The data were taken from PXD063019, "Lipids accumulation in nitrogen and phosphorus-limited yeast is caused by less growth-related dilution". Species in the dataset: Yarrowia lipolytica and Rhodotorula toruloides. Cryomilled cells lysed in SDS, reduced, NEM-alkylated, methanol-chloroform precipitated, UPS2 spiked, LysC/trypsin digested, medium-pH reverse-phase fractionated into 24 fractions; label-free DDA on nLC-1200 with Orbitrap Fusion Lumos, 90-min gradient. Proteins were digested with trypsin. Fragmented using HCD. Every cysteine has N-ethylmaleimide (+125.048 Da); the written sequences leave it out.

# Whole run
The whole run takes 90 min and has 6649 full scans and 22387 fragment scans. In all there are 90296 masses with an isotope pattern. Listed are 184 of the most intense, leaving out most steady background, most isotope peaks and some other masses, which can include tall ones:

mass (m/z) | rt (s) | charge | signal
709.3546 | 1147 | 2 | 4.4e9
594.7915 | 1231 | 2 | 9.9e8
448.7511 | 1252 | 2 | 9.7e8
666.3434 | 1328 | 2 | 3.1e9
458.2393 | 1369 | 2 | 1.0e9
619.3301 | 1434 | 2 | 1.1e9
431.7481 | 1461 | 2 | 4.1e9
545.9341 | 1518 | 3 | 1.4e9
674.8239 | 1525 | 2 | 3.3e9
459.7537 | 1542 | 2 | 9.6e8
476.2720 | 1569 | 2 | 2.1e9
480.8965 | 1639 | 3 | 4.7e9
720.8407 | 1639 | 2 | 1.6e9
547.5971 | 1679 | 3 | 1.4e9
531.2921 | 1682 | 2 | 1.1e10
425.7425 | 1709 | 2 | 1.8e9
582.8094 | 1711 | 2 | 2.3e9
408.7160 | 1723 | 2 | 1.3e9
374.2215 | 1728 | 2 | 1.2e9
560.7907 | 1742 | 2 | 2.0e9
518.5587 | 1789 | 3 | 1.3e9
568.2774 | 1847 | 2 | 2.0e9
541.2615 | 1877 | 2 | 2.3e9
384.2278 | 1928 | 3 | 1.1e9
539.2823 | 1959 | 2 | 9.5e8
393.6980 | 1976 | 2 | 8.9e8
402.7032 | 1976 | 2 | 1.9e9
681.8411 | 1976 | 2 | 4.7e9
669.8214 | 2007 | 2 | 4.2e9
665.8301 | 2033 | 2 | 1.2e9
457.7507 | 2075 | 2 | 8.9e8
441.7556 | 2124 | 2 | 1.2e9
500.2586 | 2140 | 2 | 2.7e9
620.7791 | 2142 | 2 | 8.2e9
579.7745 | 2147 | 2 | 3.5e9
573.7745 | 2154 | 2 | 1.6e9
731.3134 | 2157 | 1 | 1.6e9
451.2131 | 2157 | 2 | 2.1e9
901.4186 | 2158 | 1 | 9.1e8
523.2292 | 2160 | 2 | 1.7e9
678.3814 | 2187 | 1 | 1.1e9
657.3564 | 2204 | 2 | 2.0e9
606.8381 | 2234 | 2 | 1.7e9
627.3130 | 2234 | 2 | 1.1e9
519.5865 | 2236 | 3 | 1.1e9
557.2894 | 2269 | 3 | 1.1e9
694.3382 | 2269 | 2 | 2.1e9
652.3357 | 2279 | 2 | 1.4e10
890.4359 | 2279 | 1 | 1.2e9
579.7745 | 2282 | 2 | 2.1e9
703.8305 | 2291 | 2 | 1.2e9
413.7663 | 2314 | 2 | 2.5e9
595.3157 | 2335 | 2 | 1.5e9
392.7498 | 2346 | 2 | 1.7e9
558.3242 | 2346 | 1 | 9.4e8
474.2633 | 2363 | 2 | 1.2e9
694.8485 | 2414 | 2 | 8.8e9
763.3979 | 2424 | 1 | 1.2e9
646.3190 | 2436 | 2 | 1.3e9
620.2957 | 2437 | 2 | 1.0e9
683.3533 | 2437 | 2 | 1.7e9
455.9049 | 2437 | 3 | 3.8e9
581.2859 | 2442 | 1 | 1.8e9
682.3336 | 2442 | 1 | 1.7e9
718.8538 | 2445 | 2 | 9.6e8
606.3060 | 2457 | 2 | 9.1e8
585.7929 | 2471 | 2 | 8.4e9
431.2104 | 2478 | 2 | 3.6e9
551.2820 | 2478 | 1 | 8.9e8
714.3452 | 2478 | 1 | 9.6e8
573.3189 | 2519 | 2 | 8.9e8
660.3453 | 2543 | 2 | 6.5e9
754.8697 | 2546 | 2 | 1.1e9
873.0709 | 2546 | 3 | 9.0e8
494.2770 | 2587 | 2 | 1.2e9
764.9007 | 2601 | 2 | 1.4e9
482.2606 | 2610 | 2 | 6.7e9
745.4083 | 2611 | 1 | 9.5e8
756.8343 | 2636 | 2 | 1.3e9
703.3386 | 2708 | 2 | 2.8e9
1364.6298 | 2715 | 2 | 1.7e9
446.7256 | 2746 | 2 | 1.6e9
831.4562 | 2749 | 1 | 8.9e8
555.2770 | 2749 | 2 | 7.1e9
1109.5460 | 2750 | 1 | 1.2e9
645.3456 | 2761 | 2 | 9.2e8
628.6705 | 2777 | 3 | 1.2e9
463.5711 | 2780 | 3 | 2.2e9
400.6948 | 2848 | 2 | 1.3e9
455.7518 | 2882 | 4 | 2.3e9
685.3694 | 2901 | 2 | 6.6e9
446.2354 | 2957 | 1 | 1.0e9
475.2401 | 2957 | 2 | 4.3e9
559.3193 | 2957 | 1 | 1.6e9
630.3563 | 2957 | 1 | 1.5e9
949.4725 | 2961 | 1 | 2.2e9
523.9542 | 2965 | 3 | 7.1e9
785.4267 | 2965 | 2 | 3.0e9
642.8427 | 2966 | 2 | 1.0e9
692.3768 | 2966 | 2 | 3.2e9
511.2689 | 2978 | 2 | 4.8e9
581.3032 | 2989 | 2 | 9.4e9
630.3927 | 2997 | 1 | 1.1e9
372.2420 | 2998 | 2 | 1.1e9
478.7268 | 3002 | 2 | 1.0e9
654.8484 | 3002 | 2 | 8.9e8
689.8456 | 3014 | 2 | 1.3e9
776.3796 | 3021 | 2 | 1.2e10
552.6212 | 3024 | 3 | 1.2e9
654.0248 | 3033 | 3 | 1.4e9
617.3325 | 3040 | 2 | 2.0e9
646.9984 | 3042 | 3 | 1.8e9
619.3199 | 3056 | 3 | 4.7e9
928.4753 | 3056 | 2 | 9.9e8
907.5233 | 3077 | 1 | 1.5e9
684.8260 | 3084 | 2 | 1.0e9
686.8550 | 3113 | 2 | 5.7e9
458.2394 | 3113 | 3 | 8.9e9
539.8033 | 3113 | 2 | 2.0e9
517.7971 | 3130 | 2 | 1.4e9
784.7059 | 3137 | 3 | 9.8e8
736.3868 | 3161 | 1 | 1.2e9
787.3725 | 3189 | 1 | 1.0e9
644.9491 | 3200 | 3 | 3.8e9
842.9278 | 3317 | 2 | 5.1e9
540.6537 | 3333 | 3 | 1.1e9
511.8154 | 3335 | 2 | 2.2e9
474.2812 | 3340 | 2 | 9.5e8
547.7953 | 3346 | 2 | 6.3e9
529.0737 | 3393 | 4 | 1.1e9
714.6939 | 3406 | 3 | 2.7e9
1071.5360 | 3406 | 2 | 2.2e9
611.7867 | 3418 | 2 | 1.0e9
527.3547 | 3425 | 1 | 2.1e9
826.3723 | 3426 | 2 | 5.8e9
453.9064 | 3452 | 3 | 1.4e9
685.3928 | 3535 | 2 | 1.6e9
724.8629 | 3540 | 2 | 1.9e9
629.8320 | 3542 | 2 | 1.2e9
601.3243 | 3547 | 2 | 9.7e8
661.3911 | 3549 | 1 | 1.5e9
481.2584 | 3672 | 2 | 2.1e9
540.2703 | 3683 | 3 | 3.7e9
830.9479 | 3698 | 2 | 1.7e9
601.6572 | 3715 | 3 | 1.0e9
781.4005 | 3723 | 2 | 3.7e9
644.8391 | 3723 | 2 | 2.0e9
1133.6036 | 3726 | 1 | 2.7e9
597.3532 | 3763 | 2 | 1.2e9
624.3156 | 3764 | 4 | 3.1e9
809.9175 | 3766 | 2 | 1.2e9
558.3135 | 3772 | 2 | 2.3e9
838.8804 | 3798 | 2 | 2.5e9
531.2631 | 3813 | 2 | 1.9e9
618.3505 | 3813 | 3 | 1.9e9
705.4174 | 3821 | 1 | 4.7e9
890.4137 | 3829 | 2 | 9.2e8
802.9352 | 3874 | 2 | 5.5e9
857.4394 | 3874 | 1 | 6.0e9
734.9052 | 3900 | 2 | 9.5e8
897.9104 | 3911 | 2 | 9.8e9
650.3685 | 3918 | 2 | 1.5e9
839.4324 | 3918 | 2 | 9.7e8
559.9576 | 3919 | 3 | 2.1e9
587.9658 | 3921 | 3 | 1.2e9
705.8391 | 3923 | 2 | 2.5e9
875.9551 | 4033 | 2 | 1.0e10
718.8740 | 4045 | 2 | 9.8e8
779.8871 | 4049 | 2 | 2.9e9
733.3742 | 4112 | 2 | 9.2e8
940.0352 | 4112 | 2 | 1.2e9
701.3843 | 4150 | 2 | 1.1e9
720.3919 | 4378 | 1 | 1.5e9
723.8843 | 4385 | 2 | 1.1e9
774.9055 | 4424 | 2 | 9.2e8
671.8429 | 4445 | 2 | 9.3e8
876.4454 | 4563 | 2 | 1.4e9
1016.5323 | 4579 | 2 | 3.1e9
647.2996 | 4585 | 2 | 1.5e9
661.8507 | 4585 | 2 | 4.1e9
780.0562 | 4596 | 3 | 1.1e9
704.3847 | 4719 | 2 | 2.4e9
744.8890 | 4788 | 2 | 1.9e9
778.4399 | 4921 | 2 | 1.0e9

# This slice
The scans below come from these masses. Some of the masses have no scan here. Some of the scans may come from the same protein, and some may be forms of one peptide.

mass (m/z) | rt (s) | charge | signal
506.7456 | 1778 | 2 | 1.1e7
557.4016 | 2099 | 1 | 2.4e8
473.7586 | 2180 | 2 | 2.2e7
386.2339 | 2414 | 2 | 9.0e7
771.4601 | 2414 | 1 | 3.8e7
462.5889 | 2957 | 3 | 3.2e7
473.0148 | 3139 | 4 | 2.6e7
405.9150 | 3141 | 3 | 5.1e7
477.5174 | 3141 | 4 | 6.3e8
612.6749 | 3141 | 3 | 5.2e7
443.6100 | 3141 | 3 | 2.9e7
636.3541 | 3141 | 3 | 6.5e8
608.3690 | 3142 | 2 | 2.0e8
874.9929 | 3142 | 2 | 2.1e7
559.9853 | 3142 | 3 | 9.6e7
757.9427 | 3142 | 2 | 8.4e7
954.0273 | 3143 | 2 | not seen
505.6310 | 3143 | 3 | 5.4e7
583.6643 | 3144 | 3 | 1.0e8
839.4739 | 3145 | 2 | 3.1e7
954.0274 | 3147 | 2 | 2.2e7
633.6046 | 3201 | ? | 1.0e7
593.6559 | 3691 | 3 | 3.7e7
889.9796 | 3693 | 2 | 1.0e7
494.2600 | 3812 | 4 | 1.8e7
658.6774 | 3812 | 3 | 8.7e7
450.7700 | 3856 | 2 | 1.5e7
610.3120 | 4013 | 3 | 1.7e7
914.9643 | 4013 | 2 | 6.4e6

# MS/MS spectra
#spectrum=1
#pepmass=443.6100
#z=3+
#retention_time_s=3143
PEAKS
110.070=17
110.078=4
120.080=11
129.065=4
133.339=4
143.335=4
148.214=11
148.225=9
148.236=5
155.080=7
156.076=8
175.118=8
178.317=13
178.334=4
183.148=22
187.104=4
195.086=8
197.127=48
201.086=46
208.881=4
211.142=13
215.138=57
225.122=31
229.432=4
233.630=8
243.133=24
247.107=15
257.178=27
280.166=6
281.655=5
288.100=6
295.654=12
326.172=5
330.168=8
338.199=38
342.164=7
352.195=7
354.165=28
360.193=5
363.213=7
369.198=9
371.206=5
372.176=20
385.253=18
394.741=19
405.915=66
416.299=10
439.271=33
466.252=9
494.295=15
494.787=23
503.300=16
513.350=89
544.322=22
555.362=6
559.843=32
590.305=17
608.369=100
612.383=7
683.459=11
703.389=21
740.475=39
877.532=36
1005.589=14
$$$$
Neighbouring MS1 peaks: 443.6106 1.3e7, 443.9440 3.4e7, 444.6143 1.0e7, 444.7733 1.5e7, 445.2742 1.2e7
Peak annotations: 110.07 [Imm-H], 183.15 [a2], 195.09 [int. HG], 211.14 [b2], 257.18 [y4^2+], 352.20 [b7^2+], 405.92 [y11^3+], 416.30 [y3], 439.27 [y8^2+], 494.79 [y9-17^2+], 503.30 [y9^2+], 513.35 [y4], 559.84 [y10^2+], 590.31 [int. PIQHGG], 608.37 [y11^2+], 683.46 [y6], 703.39 [b7], 740.48 [y7], 877.53 [y8], 1005.59 [y9]
Proposed sequence: LPIQHGGIPLRK - firm, 99%

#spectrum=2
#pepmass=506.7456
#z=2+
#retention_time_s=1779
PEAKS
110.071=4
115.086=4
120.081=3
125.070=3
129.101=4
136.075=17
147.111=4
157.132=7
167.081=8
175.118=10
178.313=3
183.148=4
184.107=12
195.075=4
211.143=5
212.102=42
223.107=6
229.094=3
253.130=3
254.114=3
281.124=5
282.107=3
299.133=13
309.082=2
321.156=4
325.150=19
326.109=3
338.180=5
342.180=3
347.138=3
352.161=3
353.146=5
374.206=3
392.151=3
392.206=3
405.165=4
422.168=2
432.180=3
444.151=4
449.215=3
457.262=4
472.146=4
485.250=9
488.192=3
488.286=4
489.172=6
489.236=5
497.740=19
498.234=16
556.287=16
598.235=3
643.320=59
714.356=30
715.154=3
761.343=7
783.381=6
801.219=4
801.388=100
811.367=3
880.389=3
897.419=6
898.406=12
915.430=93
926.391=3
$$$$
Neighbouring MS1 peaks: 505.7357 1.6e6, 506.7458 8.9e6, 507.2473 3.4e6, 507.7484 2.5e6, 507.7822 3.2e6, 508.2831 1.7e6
Peak annotations: 120.08 [Imm-F], 136.08 [Imm-Y], 175.12 [y1], 184.11 [a2], 195.08 [b2-17], 212.10 [b2], 281.12 [b3-18], 282.11 [b3-17], 299.13 [b3], 321.16 [y2-17], 338.18 [y2], 352.16 [b4-18], 353.15 [b4-17], 449.22 [y8-18^2+], 485.25 [y3], 497.74 [precursor-18^2+], 498.23 [precursor-17^2+], 556.29 [y4], 643.32 [y5], 714.36 [y6], 783.38 [y7-18], 801.39 [y7], 897.42 [y8-18], 898.41 [y8-17], 915.43 [y8]
Proposed sequence: PNSASAFYR - firm, 99%

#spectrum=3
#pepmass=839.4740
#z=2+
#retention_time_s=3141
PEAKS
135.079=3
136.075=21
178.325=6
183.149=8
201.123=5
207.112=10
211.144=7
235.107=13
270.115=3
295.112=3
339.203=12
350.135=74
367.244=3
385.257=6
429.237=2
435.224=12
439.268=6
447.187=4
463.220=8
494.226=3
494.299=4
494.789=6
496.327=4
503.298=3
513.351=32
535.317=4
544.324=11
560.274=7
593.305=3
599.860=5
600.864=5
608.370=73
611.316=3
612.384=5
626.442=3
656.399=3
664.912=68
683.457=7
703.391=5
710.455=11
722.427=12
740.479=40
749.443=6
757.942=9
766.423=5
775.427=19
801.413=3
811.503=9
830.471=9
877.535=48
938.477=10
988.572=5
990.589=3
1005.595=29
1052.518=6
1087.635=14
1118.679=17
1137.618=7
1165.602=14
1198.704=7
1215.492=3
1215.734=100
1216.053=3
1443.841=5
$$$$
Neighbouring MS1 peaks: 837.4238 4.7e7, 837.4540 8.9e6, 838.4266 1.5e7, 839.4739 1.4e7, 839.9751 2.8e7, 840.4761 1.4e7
Relative to scan 1, this peptide measures about 349.13 Da heavier. The peaks in common include scan 1's y4, y6, y7, y8, y8^2+, y9, y9^2+ and y11^2+. Shifted by that mass: that scan's b2 to 560.27 (b5 here), b7 to 1052.52 (b10 here).
Peak annotations: 136.08 [Imm-Y], 183.15 [int. LP-28], 207.11 [a2], 211.14 [int. LP], 235.11 [b2], 339.20 [int. PIQ], 350.14 [b3], 367.24 [int. PLR], 435.22 [a4], 439.27 [y8^2+], 463.22 [b4], 494.79 [y9-17^2+], 496.33 [y4-17], 503.30 [y9^2+], 513.35 [y4], 560.27 [b5], 599.86 [y11-17^2+], 608.37 [y11^2+], 626.44 [y5], 656.40 [y12-17^2+], 664.91 [y12^2+], 683.46 [y6], 722.43 [y13^2+], 740.48 [y7], 757.94 [y14^2+], 766.42 [b14^2+], 801.41 [b7], 830.47 [precursor-18^2+], 877.54 [y8], 938.48 [b8], 988.57 [y9-17], 1005.60 [y9], 1052.52 [b10], 1118.68 [y10], 1165.60 [b11], 1198.70 [y11-17], 1215.73 [y11], 1443.84 [y13]
Proposed sequence: YADLPIQHGGIPLRK - firm, 99%

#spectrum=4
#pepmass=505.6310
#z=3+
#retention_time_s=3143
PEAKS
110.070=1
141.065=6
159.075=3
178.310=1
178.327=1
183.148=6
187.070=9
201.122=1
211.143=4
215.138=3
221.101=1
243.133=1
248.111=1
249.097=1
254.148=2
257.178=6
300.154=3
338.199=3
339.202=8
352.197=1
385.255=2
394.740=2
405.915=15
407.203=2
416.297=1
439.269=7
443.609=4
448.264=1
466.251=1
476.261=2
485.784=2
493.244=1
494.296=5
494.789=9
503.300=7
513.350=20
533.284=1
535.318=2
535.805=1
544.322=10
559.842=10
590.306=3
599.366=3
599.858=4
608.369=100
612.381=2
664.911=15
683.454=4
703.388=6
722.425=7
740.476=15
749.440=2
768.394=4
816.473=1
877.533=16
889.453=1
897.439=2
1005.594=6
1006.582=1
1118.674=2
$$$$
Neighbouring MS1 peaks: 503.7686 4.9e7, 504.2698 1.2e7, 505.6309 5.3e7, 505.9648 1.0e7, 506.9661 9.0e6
Against scan 3, the neutral mass is about 163.06 Da lighter. The two peak together, so the shorter may have broken off the longer in the ion source. Recurring here: scan 3's y8, y8^2+, y9, y9^2+, y10, y11^2+, y12^2+ and y13^2+. Shifted by that mass: scan 3's b3 to 187.07 (b2 here), b4 to 300.15 (b3 here), b10 to 889.45 (b9 here).
Peak annotations: 110.07 [Imm-H], 159.08 [a2], 183.15 [int. LP-28], 187.07 [b2], 211.14 [int. LP], 257.18 [y4^2+], 300.15 [b3], 339.20 [int. PIQ], 405.92 [y11^3+], 416.30 [y3], 439.27 [y8^2+], 443.61 [y12^3+], 476.26 [int. PIQH], 494.79 [y9-17^2+], 503.30 [y9^2+], 513.35 [y4], 533.28 [int. PIQHG], 559.84 [y10^2+], 590.31 [int. PIQHGG], 599.86 [y11-17^2+], 608.37 [y11^2+], 664.91 [y12^2+], 683.45 [y6], 722.43 [y13^2+], 740.48 [y7], 877.53 [y8], 889.45 [b9], 1005.59 [y9], 1118.67 [y10]
Proposed sequence: ADLPIQHGGIPLRK - firm, 99%

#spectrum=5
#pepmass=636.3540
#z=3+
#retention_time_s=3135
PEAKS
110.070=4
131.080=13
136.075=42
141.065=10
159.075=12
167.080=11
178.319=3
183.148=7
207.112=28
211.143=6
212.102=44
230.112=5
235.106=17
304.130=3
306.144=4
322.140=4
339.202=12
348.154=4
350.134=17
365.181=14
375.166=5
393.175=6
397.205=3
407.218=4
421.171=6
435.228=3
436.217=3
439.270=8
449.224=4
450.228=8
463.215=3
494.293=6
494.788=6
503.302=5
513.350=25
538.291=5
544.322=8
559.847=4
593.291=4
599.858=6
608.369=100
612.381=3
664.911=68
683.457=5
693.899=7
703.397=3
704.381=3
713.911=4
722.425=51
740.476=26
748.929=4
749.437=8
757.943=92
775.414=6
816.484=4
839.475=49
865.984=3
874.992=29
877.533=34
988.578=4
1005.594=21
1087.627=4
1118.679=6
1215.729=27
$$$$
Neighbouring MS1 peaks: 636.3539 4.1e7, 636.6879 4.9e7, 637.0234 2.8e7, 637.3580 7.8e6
Against scan 3, the neutral mass is about 229.11 Da heavier. Shared peaks include scan 3's y9, y9^2+, y10, y11, y11^2+, y12^2+, y13^2+ and y14^2+.
Peak annotations: 110.07 [Imm-H], 131.08 [a2], 136.08 [Imm-Y], 141.07 [b2-18], 159.08 [b2], 183.15 [int. LP-28], 207.11 [int. AY-28], 211.14 [int. LP], 212.10 [b3-18], 230.11 [b3], 235.11 [int. AY], 304.13 [int. SAY-18], 306.14 [int. AYA], 322.14 [int. SAY], 339.20 [int. PIQ], 350.13 [int. YAD], 365.18 [a4], 375.17 [b4-18], 393.18 [b4], 397.21 [int. ADLP], 421.17 [int. AYAD], 439.27 [y8^2+], 463.22 [int. YADL], 494.79 [y9-17^2+], 503.30 [y9^2+], 513.35 [y4], 559.85 [y10^2+], 599.86 [y11-17^2+], 608.37 [y11^2+], 664.91 [y12^2+], 683.46 [y6], 713.91 [y13-17^2+], 722.43 [y13^2+], 740.48 [y7], 749.44 [y14-17^2+], 757.94 [y14^2+], 839.48 [y15^2+], 865.98 [y16-18^2+], 874.99 [y16^2+], 877.53 [y8], 1005.59 [y9], 1118.68 [y10], 1215.73 [y11]
Proposed sequence: ASAYADLPIQHGGIPLRK - firm, 99%

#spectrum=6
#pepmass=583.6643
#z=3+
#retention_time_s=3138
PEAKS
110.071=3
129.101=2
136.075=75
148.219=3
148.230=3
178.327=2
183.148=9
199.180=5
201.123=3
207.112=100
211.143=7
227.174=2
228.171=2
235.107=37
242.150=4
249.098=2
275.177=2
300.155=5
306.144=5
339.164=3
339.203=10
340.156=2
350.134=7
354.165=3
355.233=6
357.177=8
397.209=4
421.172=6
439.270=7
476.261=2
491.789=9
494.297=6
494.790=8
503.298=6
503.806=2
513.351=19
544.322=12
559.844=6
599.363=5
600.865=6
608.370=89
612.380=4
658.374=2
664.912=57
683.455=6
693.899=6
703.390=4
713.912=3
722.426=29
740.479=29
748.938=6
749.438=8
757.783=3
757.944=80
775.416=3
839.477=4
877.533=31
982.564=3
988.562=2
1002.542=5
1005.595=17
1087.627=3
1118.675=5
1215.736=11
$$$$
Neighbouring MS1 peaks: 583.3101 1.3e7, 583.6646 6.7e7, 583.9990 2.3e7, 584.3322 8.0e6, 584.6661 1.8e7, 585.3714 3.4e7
Compared with scan 3, this peptide measures about 71.04 Da heavier. The two peak together, so the shorter may have broken off the longer in the ion source. Recurring here: that scan's y9, y9^2+, y10, y11, y11^2+, y12^2+, y13^2+ and y14^2+. Moved by the same mass: scan 3's b2 to 306.14 (b3 here), b3 to 421.17 (b4 here).
Peak annotations: 110.07 [Imm-H], 129.10 [y1-18], 136.08 [Imm-Y], 183.15 [int. LP-28], 207.11 [a2], 211.14 [int. LP], 235.11 [b2], 242.15 [int. IQ], 300.16 [int. ADL], 306.14 [b3], 339.20 [int. PIQ], 350.13 [int. YAD], 397.21 [int. ADLP], 421.17 [b4], 439.27 [y8^2+], 476.26 [int. PIQH], 494.79 [y9-17^2+], 503.30 [y9^2+], 513.35 [y4], 559.84 [y10^2+], 608.37 [y11^2+], 664.91 [y12^2+], 683.46 [y6], 713.91 [y13-17^2+], 722.43 [y13^2+], 740.48 [y7], 748.94 [y14-18^2+], 749.44 [y14-17^2+], 757.94 [y14^2+], 839.48 [y15^2+], 877.53 [y8], 988.56 [y9-17], 1005.60 [y9], 1118.68 [y10], 1215.74 [y11]
Proposed sequence: AYADLPIQHGGIPLRK - firm, 99%

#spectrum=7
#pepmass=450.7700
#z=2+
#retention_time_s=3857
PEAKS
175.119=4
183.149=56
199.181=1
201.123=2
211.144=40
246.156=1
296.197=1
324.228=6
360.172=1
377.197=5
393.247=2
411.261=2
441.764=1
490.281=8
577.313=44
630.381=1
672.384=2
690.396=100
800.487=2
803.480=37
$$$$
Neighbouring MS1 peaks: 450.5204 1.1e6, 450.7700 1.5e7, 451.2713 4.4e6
Peak annotations: 175.12 [y1], 183.15 [a2], 201.12 [int. LS], 211.14 [b2], 246.16 [y2], 324.23 [b3], 360.17 [y3-17], 377.20 [y3], 393.25 [b4-18], 411.26 [b4], 441.76 [precursor-18^2+], 490.28 [y4], 577.31 [y5], 672.38 [y6-18], 690.40 [y6], 803.48 [y7]
Proposed sequence: PLLSLMAR - firm, 99%

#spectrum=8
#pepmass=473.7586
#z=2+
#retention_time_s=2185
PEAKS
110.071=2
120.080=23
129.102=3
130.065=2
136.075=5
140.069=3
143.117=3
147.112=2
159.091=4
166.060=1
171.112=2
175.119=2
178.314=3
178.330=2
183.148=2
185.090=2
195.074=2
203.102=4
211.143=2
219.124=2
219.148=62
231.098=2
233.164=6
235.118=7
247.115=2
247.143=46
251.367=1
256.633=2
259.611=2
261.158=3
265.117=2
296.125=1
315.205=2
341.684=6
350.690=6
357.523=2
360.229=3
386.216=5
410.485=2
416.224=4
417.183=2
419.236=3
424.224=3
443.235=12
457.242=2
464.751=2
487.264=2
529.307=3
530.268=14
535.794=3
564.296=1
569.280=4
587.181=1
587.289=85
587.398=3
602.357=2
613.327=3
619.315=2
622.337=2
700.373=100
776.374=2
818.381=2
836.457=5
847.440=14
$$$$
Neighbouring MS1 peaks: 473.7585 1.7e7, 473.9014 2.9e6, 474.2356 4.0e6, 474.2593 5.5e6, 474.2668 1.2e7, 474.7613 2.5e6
Peak annotations: 120.08 [Imm-F], 143.12 [int. LG-28], 171.11 [int. LG], 175.12 [y1], 219.15 [a2], 233.16 [int. FL-28], 247.14 [b2], 256.63 [y6-18^2+], 261.16 [int. FL], 341.68 [y8-18^2+], 350.69 [y8^2+], 360.23 [b3], 386.22 [y4], 424.22 [y9^2+], 443.24 [y5], 464.75 [precursor-18^2+], 530.27 [y6], 569.28 [y7-18], 587.29 [y7], 700.37 [y8], 847.44 [y9]
Proposed sequence: VFLGSGPGGR - firm, 99%

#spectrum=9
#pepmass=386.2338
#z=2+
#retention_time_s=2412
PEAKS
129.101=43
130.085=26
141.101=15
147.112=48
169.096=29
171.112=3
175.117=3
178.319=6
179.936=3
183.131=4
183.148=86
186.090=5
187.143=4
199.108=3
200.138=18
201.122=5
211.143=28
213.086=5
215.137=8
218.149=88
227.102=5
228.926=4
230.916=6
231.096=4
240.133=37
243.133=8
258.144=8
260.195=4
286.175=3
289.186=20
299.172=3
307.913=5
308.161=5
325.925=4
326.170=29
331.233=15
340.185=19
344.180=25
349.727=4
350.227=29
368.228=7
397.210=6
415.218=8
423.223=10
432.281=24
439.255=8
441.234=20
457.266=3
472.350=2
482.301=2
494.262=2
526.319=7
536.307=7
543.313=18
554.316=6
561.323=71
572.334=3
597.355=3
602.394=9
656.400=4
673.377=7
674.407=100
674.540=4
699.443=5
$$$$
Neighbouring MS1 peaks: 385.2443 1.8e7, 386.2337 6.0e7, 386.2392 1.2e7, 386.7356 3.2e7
Peak annotations: 129.10 [y1-18], 130.09 [y1-17], 147.11 [y1], 199.11 [a2], 200.14 [y2-18], 201.12 [y2-17], 218.15 [y2], 227.10 [b2], 286.18 [int. TLA], 326.17 [int. ELT-18], 331.23 [y3], 340.19 [b3], 344.18 [int. ELT], 423.22 [b4-18], 432.28 [y4], 441.23 [b4], 457.27 [int. ELTL], 526.32 [a5], 536.31 [b5-18], 554.32 [b5], 656.40 [y6-18], 674.41 [y6]
Proposed sequence: PELTLAK - firm, 99%

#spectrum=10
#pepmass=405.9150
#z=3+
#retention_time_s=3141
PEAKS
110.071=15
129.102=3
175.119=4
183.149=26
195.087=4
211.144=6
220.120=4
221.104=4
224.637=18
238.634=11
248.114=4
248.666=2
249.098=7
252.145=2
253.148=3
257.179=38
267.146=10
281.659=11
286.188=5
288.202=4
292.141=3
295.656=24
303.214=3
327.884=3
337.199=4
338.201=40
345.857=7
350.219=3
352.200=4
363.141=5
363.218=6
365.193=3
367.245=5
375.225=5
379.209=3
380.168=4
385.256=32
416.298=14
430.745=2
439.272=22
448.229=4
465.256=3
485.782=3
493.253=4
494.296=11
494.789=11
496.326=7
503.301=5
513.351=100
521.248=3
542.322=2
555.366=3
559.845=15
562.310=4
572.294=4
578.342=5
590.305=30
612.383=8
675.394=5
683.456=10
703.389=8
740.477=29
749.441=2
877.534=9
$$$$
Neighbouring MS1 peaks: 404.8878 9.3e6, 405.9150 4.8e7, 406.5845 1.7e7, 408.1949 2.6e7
Relative to scan 1, this peptide measures about 113.09 Da lighter. The two peak together, so the shorter may have broken off the longer in the ion source. Recurring here: that scan's y4, y4^2+, y6, y7, y8, y8^2+, y9^2+ and y10^2+. Moved by the same mass, divided by the ion's charge: scan 1's b7 to 590.31 (b6 here), b7^2+ to 295.66 (b6^2+ here).
Peak annotations: 110.07 [Imm-H], 129.10 [y1-18], 183.15 [a2], 195.09 [int. HG], 211.14 [b2], 238.63 [b4^2+], 248.67 [y4-17^2+], 257.18 [y4^2+], 267.15 [b5^2+], 286.19 [y2-17], 295.66 [b6^2+], 303.21 [y2], 352.20 [b7^2+], 365.19 [int. HGGI], 367.25 [int. PLR], 379.21 [int. IQH], 380.17 [int. QHGG], 416.30 [y3], 439.27 [y8^2+], 494.79 [y9-17^2+], 496.33 [y4-17], 503.30 [y9^2+], 513.35 [y4], 559.85 [y10^2+], 562.31 [a6], 572.29 [b6-18], 590.31 [b6], 675.39 [a7], 683.46 [y6], 703.39 [b7], 740.48 [y7], 877.53 [y8]
Proposed sequence: PIQHGGIPLRK - firm, 99%

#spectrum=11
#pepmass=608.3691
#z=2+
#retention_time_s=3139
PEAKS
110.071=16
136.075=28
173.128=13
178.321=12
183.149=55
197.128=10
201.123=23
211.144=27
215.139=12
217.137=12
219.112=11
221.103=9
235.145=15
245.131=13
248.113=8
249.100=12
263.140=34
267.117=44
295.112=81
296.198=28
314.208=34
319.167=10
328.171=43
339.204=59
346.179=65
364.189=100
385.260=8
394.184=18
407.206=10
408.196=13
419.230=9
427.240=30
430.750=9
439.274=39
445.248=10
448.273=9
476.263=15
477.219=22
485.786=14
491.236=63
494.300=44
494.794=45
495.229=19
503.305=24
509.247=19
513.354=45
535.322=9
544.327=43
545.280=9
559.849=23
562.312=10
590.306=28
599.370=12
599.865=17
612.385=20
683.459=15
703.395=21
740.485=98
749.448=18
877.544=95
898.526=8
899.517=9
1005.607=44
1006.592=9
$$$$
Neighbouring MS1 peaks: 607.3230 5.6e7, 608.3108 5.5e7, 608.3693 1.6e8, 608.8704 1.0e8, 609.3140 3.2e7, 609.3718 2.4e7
Same neutral mass as scan 10, at another charge and at about the same time. Recurring here: that scan's b7, y4, y6, y7, y8, y8^2+, y9^2+ and y10^2+.
Peak annotations: 110.07 [Imm-H], 183.15 [a2], 211.14 [b2], 339.20 [b3], 439.27 [y8^2+], 448.27 [a4], 476.26 [b4], 494.79 [y9-17^2+], 503.31 [y9^2+], 513.35 [y4], 535.32 [b10^2+], 559.85 [y10^2+], 562.31 [a6], 590.31 [b6], 599.37 [precursor-18^2+], 599.87 [precursor-17^2+], 683.46 [y6], 703.40 [b7], 740.49 [y7], 877.54 [y8], 1005.61 [y9]
Proposed sequence: PIQHGGIPLRK - firm, 99%

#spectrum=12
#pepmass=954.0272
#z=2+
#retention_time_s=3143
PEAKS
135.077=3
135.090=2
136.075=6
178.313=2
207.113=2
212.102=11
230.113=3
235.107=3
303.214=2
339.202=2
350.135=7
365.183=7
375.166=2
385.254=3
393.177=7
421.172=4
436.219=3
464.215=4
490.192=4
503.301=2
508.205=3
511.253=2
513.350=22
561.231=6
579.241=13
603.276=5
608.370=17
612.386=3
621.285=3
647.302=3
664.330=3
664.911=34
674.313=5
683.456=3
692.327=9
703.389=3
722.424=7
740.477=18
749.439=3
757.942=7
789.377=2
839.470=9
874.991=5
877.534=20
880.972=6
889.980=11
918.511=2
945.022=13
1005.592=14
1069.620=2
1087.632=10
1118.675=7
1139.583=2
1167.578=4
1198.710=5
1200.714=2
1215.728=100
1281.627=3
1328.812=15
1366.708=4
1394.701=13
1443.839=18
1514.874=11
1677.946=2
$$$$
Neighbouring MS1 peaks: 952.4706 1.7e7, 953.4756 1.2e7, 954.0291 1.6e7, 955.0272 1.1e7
The same neutral mass as scan 5, at another charge and at about the same time. Shared peaks include scan 5's y10, y11, y11^2+, y12^2+, y13^2+, y14^2+, y15^2+ and y16^2+.
Peak annotations: 136.08 [Imm-Y], 207.11 [int. AY-28], 212.10 [b3-18], 230.11 [b3], 235.11 [int. AY], 303.21 [y2], 339.20 [int. PIQ], 350.14 [int. YAD], 365.18 [a4], 375.17 [b4-18], 393.18 [b4], 421.17 [int. AYAD], 436.22 [a5], 464.22 [b5], 503.30 [y9^2+], 513.35 [y4], 561.23 [b6-18], 579.24 [b6], 608.37 [y11^2+], 664.33 [a7], 664.91 [y12^2+], 674.31 [b7-18], 683.46 [y6], 692.33 [b7], 722.42 [y13^2+], 740.48 [y7], 757.94 [y14^2+], 789.38 [b8], 839.47 [y15^2+], 874.99 [y16^2+], 877.53 [y8], 880.97 [b17^2+], 918.51 [y17^2+], 945.02 [precursor-18^2+], 1005.59 [y9], 1118.68 [y10], 1139.58 [a11], 1167.58 [b11], 1198.71 [y11-17], 1215.73 [y11], 1281.63 [b13], 1328.81 [y12], 1366.71 [a14], 1394.70 [b14], 1443.84 [y13], 1514.87 [y14], 1677.95 [y15]
Proposed sequence: ASAYADLPIQHGGIPLRK - firm, 99%

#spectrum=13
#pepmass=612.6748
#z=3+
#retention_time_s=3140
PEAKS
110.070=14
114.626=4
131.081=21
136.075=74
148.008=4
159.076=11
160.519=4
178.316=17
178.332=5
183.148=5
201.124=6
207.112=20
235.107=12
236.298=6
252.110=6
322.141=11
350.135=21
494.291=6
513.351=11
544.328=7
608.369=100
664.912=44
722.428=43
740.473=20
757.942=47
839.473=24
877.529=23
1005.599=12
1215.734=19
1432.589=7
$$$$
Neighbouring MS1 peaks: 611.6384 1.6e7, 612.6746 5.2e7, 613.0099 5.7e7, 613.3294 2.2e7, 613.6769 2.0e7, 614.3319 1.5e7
Relative to scan 12, this peptide measures about 71.04 Da lighter. Recurring here: scan 12's y8, y9, y11, y11^2+, y12^2+, y13^2+, y14^2+ and y15^2+. Moved by the same mass: scan 12's b3 to 159.08 (b2 here), b4 to 322.14 (b3 here).
Peak annotations: 110.07 [Imm-H], 131.08 [a2], 136.08 [Imm-Y], 159.08 [b2], 207.11 [int. AY-28], 235.11 [int. AY], 252.11 [int. HGG], 322.14 [b3], 350.14 [int. YAD], 513.35 [y4], 608.37 [y11^2+], 664.91 [y12^2+], 722.43 [y13^2+], 740.47 [y7], 757.94 [y14^2+], 839.47 [y15^2+], 877.53 [y8], 1005.60 [y9], 1215.73 [y11]
Proposed sequence: SAYADLPIQHGGIPLRK - firm, 99%

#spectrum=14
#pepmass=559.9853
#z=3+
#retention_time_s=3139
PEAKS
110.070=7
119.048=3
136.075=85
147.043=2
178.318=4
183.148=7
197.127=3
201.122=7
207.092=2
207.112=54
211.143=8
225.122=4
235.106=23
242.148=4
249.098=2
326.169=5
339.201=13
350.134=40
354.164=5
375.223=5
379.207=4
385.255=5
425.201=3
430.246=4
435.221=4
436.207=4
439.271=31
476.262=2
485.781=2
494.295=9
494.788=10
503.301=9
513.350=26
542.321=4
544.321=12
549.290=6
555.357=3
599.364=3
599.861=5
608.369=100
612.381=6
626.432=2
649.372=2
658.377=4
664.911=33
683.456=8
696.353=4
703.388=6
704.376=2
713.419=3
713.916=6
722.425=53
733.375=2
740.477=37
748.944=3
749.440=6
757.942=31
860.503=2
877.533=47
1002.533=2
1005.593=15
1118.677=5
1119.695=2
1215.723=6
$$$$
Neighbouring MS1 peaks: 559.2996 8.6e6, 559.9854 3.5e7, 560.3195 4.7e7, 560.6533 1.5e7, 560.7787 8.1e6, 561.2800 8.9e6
The same neutral mass as scan 3, in a different charge state and at about the same time. The peaks in common include scan 3's y9, y9^2+, y10, y11, y11^2+, y12^2+, y13^2+ and y14^2+.
Peak annotations: 110.07 [Imm-H], 136.08 [Imm-Y], 183.15 [int. LP-28], 207.11 [a2], 211.14 [int. LP], 235.11 [b2], 242.15 [int. IQ], 326.17 [int. DLP], 339.20 [int. PIQ], 350.13 [b3], 379.21 [int. IQH], 439.27 [y8^2+], 476.26 [int. PIQH], 494.79 [y9-17^2+], 503.30 [y9^2+], 513.35 [y4], 599.86 [y11-17^2+], 608.37 [y11^2+], 626.43 [y5], 664.91 [y12^2+], 683.46 [y6], 713.42 [y13-18^2+], 713.92 [y13-17^2+], 722.43 [y13^2+], 740.48 [y7], 748.94 [y14-18^2+], 757.94 [y14^2+], 860.50 [y8-17], 877.53 [y8], 1005.59 [y9], 1118.68 [y10], 1215.72 [y11]
Proposed sequence: YADLPIQHGGIPLRK - firm, 99%

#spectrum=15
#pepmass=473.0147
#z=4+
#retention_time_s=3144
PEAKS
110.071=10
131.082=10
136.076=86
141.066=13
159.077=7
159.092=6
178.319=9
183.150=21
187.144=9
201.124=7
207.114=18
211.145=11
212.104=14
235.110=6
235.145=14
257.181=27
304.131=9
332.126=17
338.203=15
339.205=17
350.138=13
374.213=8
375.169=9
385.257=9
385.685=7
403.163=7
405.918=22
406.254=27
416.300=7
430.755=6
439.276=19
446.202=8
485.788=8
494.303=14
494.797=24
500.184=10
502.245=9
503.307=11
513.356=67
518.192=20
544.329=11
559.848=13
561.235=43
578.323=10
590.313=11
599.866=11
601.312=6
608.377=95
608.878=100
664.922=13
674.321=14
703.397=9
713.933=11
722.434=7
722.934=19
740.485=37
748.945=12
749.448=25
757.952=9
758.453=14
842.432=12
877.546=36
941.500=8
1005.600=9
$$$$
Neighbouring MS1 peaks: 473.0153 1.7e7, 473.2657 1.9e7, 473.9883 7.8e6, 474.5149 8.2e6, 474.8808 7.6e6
Against scan 12, this peptide measures about 18.01 Da lighter. The peaks in common include that scan's y7, y8, y9, y9^2+, y11^2+, y12^2+, y13^2+ and y14^2+. Moved by the same mass: scan 12's b3 to 212.10, b4 to 375.17, b5 to 446.20, b6 to 561.24, b7 to 674.32.
Peak annotations: 110.07 [Imm-H], 136.08 [Imm-Y], 141.07 [b2], 183.15 [int. LP-28], 207.11 [int. AY-28], 211.15 [int. LP], 212.10 [b3], 235.11 [int. AY], 257.18 [y4^2+], 304.13 [int. S(-h2o)AY], 339.21 [int. PIQ], 350.14 [int. YAD], 375.17 [b4], 405.92 [y11^3+], 406.25 [y11^3+ isotope], 416.30 [y3], 439.28 [y8^2+], 446.20 [b5], 494.80 [y9-17^2+], 503.31 [y9^2+], 513.36 [y4], 559.85 [y10^2+], 561.24 [b6], 590.31 [int. PIQHGG], 599.87 [y11-17^2+], 608.38 [y11^2+], 608.88 [y11^2+ isotope], 664.92 [y12^2+], 674.32 [b7], 722.43 [y13^2+], 740.49 [y7], 748.95 [y14-18^2+], 749.45 [y14-17^2+], 757.95 [y14^2+], 758.45 [y14^2+ isotope], 877.55 [y8], 1005.60 [y9]
Proposed sequence: AS(-h2o)AYADLPIQHGGIPLRK - tentative, 60%; or ASAYAD(-h2o)LPIQHGGIPLRK - speculative, 15%
Positional isomers that this scan does not fully resolve.

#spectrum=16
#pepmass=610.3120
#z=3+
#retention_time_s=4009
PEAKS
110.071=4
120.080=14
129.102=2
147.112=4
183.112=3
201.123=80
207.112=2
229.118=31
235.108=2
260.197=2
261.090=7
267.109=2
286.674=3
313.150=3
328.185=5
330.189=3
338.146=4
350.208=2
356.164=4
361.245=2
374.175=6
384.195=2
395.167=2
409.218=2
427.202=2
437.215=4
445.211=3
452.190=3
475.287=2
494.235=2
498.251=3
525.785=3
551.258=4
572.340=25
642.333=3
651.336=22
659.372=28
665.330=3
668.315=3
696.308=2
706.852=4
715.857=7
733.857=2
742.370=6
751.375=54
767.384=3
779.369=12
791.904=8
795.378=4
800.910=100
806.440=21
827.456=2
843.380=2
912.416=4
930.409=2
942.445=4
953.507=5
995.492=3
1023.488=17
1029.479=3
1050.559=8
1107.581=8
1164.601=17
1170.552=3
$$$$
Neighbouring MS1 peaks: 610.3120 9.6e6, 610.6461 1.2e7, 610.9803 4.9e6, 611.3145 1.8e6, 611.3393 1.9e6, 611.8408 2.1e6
Peak annotations: 110.07 [Imm-H], 120.08 [Imm-F], 129.10 [y1-18], 147.11 [y1], 201.12 [a2], 207.11 [int. FS-28], 229.12 [b2], 235.11 [int. FS], 260.20 [y2], 267.11 [int. EH], 286.67 [y5^2+], 313.15 [int. PNT], 328.19 [b3], 330.19 [y6^2+], 338.15 [int. AEH], 361.25 [y3], 395.17 [int. AEHG], 437.22 [int. VAEH], 475.29 [y4], 525.79 [y9^2+], 572.34 [y5], 642.33 [y12-18^2+], 651.34 [y12^2+], 659.37 [y6], 665.33 [b6], 706.85 [y13-18^2+], 715.86 [y13^2+], 742.37 [y14-18^2+], 751.38 [y14^2+], 779.37 [b8], 791.90 [y15-18^2+], 800.91 [y15^2+], 806.44 [y7], 953.51 [y8], 995.49 [a10], 1023.49 [b10], 1050.56 [y9], 1107.58 [y10], 1164.60 [y11], 1170.55 [b11]
Proposed sequence: DLVAEHGGPFFSPNTLK - firm, 99%

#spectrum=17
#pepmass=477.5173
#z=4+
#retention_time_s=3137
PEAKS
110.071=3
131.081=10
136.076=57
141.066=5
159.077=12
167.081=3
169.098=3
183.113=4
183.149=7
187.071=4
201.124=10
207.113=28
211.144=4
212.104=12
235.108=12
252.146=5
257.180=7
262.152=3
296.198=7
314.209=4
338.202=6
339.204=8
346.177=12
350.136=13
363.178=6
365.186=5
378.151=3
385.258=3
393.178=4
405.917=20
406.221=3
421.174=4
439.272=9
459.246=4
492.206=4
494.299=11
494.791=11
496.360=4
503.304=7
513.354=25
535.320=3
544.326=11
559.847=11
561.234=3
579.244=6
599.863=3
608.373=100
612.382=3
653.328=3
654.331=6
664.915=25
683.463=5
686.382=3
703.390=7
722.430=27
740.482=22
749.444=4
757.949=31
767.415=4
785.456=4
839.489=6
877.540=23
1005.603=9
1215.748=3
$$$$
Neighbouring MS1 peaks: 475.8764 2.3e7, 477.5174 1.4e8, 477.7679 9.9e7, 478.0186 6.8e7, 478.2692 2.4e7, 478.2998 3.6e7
The same neutral mass as scan 5, at another charge and at about the same time. Shared peaks include scan 5's y9^2+, y10^2+, y11, y11^2+, y12^2+, y13^2+, y14^2+ and y15^2+.
Peak annotations: 110.07 [Imm-H], 131.08 [a2], 136.08 [Imm-Y], 141.07 [b2-18], 159.08 [b2], 183.15 [int. LP-28], 187.07 [int. AD], 207.11 [int. AY-28], 211.14 [int. LP], 212.10 [b3-18], 235.11 [int. AY], 257.18 [y4^2+], 339.20 [int. PIQ], 350.14 [int. YAD], 365.19 [a4], 393.18 [b4], 405.92 [y11^3+], 421.17 [int. AYAD], 439.27 [y8^2+], 494.79 [y9-17^2+], 503.30 [y9^2+], 513.35 [y4], 559.85 [y10^2+], 561.23 [b6-18], 579.24 [b6], 599.86 [y11-17^2+], 608.37 [y11^2+], 664.92 [y12^2+], 683.46 [y6], 722.43 [y13^2+], 740.48 [y7], 757.95 [y14^2+], 839.49 [y15^2+], 877.54 [y8], 1005.60 [y9], 1215.75 [y11]
Proposed sequence: ASAYADLPIQHGGIPLRK - firm, 99%

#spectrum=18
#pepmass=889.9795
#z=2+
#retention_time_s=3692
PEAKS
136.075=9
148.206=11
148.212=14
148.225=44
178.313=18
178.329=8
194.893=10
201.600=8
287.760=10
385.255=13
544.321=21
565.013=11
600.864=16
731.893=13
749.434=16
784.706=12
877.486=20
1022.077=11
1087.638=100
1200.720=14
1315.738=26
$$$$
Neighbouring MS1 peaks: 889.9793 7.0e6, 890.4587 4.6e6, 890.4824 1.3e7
Against scan 12, this peptide measures about 128.10 Da lighter. Shifted by that mass, divided by the ion's charge: scan 12's y4 to 385.26 (y3 here), y8 to 749.43 (y7 here), y9 to 877.49 (y8 here), y11 to 1087.64 (y10 here), y11^2+ to 544.32 (y10^2+ here).
Peak annotations: 136.08 [Imm-Y], 385.26 [y3], 544.32 [y10^2+], 600.86 [y11^2+], 749.43 [y7], 877.49 [y8], 1087.64 [y10], 1200.72 [y11], 1315.74 [y12]
Proposed sequence: ASAYADLPIQHGGIPLR - good, 90%

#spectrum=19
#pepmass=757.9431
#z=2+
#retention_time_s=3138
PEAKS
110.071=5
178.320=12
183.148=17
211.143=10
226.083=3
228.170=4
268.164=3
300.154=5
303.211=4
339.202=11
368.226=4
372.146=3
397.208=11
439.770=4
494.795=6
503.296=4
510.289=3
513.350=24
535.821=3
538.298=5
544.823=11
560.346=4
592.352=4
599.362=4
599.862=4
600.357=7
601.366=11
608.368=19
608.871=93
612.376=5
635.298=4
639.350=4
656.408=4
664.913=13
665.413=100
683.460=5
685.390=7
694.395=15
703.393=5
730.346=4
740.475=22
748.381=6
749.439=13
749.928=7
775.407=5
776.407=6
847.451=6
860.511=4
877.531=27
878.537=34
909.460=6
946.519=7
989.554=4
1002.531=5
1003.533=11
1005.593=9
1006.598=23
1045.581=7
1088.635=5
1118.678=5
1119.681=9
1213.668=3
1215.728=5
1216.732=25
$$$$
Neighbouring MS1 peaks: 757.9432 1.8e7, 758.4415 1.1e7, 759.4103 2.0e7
The same neutral mass as scan 4, at another charge and at about the same time. Recurring here: scan 4's y6, y7, y8, y9, y9^2+, y10, y11^2+ and y12^2+.
Peak annotations: 110.07 [Imm-H], 268.16 [int. GIP], 300.15 [b3], 303.21 [y2], 339.20 [int. PIQ], 397.21 [b4], 503.30 [y9^2+], 510.29 [b5], 513.35 [y4], 599.86 [y11-17^2+], 608.37 [y11^2+], 664.91 [y12^2+], 683.46 [y6], 740.48 [y7], 749.44 [precursor-17^2+], 775.41 [b7], 860.51 [y8-17], 877.53 [y8], 1002.53 [b10], 1005.59 [y9], 1118.68 [y10], 1215.73 [y11]
Proposed sequence: ADLPIQHGGIPLRK - firm, 99%

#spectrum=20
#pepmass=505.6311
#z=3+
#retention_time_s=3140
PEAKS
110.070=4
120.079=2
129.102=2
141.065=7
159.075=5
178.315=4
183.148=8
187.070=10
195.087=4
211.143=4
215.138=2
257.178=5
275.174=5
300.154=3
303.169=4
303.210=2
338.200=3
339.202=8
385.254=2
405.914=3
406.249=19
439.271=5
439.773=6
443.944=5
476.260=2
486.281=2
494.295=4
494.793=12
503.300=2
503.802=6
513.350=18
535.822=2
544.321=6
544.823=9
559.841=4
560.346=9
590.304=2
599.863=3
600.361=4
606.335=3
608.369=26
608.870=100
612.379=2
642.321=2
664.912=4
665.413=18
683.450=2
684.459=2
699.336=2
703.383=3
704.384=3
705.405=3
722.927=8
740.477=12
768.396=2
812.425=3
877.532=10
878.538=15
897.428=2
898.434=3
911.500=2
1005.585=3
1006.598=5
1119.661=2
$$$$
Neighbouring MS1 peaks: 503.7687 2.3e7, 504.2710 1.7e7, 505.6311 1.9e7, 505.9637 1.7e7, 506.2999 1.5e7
The same neutral mass as scan 19, at another charge and at about the same time. Shared peaks include that scan's y4, y6, y7, y8, y9, y9^2+, y11^2+ and y12^2+.
Peak annotations: 110.07 [Imm-H], 129.10 [y1-18], 159.08 [a2], 187.07 [b2], 257.18 [y4^2+], 300.15 [b3], 303.21 [y2], 339.20 [int. PIQ], 405.91 [y11^3+], 439.27 [y8^2+], 476.26 [int. PIQH], 494.79 [y9-17^2+], 503.30 [y9^2+], 513.35 [y4], 559.84 [y10^2+], 590.30 [int. PIQHGG], 599.86 [y11-17^2+], 600.36 [y11-17^2+ isotope], 608.37 [y11^2+], 664.91 [y12^2+], 683.45 [y6], 740.48 [y7], 877.53 [y8], 1005.59 [y9]
Proposed sequence: ADLPIQHGGIPLRK - firm, 99%

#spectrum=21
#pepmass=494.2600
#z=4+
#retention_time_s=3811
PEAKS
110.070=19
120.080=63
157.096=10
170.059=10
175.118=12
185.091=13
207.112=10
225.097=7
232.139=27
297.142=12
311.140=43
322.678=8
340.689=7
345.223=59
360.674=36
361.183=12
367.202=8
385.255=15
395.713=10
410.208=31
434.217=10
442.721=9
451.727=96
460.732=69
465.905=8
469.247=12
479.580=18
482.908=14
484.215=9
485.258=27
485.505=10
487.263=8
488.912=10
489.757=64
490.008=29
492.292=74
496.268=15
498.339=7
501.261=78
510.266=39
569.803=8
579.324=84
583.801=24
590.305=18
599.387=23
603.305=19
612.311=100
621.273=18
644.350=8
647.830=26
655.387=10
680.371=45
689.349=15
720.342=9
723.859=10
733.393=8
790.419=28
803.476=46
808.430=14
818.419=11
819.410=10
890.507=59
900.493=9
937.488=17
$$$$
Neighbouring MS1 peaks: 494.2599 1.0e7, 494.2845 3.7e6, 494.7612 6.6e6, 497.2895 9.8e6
Peak annotations: 110.07 [Imm-H], 120.08 [Imm-F], 175.12 [y1], 225.10 [b2], 232.14 [y2], 311.14 [b6^2+], 340.69 [y6^2+], 345.22 [y3], 360.67 [b7^2+], 367.20 [y7-18^2+], 395.71 [y8-18^2+], 410.21 [b8^2+], 451.73 [b9-18^2+], 460.73 [b9^2+], 465.91 [b14^3+], 469.25 [y9-18^2+], 484.22 [b5], 489.76 [precursor-18^4+], 490.01 [precursor-17^4+], 492.29 [y4], 501.26 [b10-18^2+], 510.27 [b10^2+], 579.32 [y5], 583.80 [b11^2+], 603.31 [b12-18^2+], 612.31 [b12^2+], 621.27 [b6], 647.83 [b13^2+], 680.37 [y6], 689.35 [b14-18^2+], 720.34 [b7], 733.39 [y7-18], 790.42 [y8-18], 808.43 [y8], 819.41 [b8], 937.49 [y9-18]
Proposed sequence: HSTTGHVVTVFGATSFLGR - firm, 99%

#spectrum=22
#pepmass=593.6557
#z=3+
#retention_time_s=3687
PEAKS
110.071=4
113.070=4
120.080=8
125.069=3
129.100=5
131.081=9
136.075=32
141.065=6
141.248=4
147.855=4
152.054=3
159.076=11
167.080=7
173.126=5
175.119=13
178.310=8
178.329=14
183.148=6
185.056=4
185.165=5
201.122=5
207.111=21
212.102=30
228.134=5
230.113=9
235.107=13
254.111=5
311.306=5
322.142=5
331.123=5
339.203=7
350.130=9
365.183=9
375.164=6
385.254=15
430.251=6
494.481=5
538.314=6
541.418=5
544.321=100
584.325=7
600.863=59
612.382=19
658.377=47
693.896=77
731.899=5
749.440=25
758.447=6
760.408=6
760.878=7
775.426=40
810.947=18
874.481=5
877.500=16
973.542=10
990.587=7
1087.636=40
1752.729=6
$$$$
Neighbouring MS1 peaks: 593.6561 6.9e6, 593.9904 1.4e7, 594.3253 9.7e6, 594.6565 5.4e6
Same neutral mass as scan 18, in a different charge state and at about the same time. The peaks in common include scan 18's y3, y7, y8, y10, y10^2+ and y11^2+.
Peak annotations: 110.07 [Imm-H], 131.08 [a2], 136.08 [Imm-Y], 141.07 [b2-18], 159.08 [b2], 175.12 [y1], 207.11 [int. AY-28], 212.10 [b3-18], 228.13 [int. GGI], 230.11 [b3], 235.11 [int. AY], 339.20 [int. PIQ], 375.16 [b4-18], 385.25 [y3], 544.32 [y10^2+], 600.86 [y11^2+], 612.38 [y6], 658.38 [y12^2+], 693.90 [y13^2+], 749.44 [y7], 775.43 [y14^2+], 810.95 [y15^2+], 877.50 [y8], 990.59 [y9], 1087.64 [y10]
Proposed sequence: ASAYADLPIQHGGIPLR - firm, 99%

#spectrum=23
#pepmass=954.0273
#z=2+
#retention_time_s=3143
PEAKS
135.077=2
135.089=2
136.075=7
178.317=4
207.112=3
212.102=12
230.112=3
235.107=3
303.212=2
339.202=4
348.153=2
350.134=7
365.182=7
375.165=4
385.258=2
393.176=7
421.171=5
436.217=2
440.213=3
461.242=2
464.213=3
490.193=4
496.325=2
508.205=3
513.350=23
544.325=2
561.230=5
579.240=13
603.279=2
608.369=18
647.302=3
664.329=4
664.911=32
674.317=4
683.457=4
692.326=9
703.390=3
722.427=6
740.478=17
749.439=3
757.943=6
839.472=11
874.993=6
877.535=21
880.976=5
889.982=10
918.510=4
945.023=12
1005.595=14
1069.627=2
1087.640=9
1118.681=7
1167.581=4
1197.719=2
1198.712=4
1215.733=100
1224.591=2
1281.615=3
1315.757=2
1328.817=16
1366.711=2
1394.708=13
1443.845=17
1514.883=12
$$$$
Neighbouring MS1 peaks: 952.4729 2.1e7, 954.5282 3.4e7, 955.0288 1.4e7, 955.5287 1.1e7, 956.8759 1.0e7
The same neutral mass as scan 17, in a different charge state and at about the same time. The peaks in common include that scan's y8, y9, y11, y11^2+, y12^2+, y13^2+, y14^2+ and y15^2+.
Peak annotations: 136.08 [Imm-Y], 207.11 [int. AY-28], 212.10 [b3-18], 230.11 [b3], 235.11 [int. AY], 303.21 [y2], 339.20 [int. PIQ], 350.13 [int. YAD], 365.18 [a4], 375.17 [b4-18], 393.18 [b4], 421.17 [int. AYAD], 436.22 [a5], 464.21 [b5], 496.33 [y4-17], 513.35 [y4], 561.23 [b6-18], 579.24 [b6], 608.37 [y11^2+], 664.33 [a7], 664.91 [y12^2+], 674.32 [b7-18], 683.46 [y6], 692.33 [b7], 722.43 [y13^2+], 740.48 [y7], 757.94 [y14^2+], 839.47 [y15^2+], 874.99 [y16^2+], 877.54 [y8], 880.98 [b17^2+], 918.51 [y17^2+], 945.02 [precursor-18^2+], 1005.60 [y9], 1118.68 [y10], 1167.58 [b11], 1198.71 [y11-17], 1215.73 [y11], 1224.59 [b12], 1281.62 [b13], 1328.82 [y12], 1366.71 [a14], 1394.71 [b14], 1443.85 [y13], 1514.88 [y14]
Proposed sequence: ASAYADLPIQHGGIPLRK - firm, 99%

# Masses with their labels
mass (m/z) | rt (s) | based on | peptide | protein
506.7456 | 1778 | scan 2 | PNSASAFYR | RHTO0S07e03070g1_1 (A0A061B724)
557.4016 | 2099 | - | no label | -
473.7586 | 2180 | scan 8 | VFLGSGPGGR | RHTO0S07e03070g1_1 (A0A061B724)
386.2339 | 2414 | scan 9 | PELTLAK | Glutathione S-transferase (A0A0K3C7D6)
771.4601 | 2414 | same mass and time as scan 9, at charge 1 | PELTLAK | Glutathione S-transferase (A0A0K3C7D6)
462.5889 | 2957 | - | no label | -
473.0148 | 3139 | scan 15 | AS(-h2o)AYADLPIQHGGIPLRK (uncertain) | RHTO0S07e03070g1_1 (A0A061B724), if the peptide is right
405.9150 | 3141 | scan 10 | PIQHGGIPLRK | RHTO0S07e03070g1_1 (A0A061B724)
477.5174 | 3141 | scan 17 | ASAYADLPIQHGGIPLRK | RHTO0S07e03070g1_1 (A0A061B724)
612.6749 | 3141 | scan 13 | SAYADLPIQHGGIPLRK | RHTO0S07e03070g1_1 (A0A061B724)
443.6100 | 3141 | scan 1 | LPIQHGGIPLRK | RHTO0S07e03070g1_1 (A0A061B724)
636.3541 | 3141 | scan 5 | ASAYADLPIQHGGIPLRK | RHTO0S07e03070g1_1 (A0A061B724)
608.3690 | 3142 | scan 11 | PIQHGGIPLRK | RHTO0S07e03070g1_1 (A0A061B724)
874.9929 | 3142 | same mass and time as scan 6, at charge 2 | AYADLPIQHGGIPLRK | RHTO0S07e03070g1_1 (A0A061B724)
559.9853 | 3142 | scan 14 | YADLPIQHGGIPLRK | RHTO0S07e03070g1_1 (A0A061B724)
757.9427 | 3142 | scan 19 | ADLPIQHGGIPLRK | RHTO0S07e03070g1_1 (A0A061B724)
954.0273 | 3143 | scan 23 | ASAYADLPIQHGGIPLRK | RHTO0S07e03070g1_1 (A0A061B724)
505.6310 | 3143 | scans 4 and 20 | ADLPIQHGGIPLRK | RHTO0S07e03070g1_1 (A0A061B724)
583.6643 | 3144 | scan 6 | AYADLPIQHGGIPLRK | RHTO0S07e03070g1_1 (A0A061B724)
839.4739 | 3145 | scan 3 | YADLPIQHGGIPLRK | RHTO0S07e03070g1_1 (A0A061B724)
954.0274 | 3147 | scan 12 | ASAYADLPIQHGGIPLRK | RHTO0S07e03070g1_1 (A0A061B724)
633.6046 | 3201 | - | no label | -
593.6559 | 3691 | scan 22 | ASAYADLPIQHGGIPLR | RHTO0S07e03070g1_1 (A0A061B724)
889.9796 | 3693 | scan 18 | ASAYADLPIQHGGIPLR | RHTO0S07e03070g1_1 (A0A061B724)
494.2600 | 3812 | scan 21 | HSTTGHVVTVFGATSFLGR | RHTO0S07e03070g1_1 (A0A061B724)
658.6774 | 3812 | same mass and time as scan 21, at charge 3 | HSTTGHVVTVFGATSFLGR | RHTO0S07e03070g1_1 (A0A061B724)
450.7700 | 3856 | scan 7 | PLLSLMAR | RHTO0S07e03070g1_1 (A0A061B724)
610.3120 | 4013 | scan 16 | DLVAEHGGPFFSPNTLK | Glutathione S-transferase (A0A0K3C7D6)
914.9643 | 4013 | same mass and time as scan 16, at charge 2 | DLVAEHGGPFFSPNTLK | Glutathione S-transferase (A0A0K3C7D6)

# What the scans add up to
- Scans 1, 2, 3, 4, 5, 6, 7, 8, 10, 11, 12, 13, 14, 17, 18, 19, 20, 21, 22 and 23: 12 peptides of RHTO0S07e03070g1_1 (FGENESH: predicted gene_7.72, A0A061B724). These scans cover residues 40-68, 174-182, 293-300 and 355-372 of its 379 residues. Scan 15 may belong here too.
- Scans 9 and 16: 2 peptides of Glutathione S-transferase (FGENESH: predicted gene_1.453, A0A0K3C7D6). These scans cover residues 10-26 and 107-113 of its 267 residues.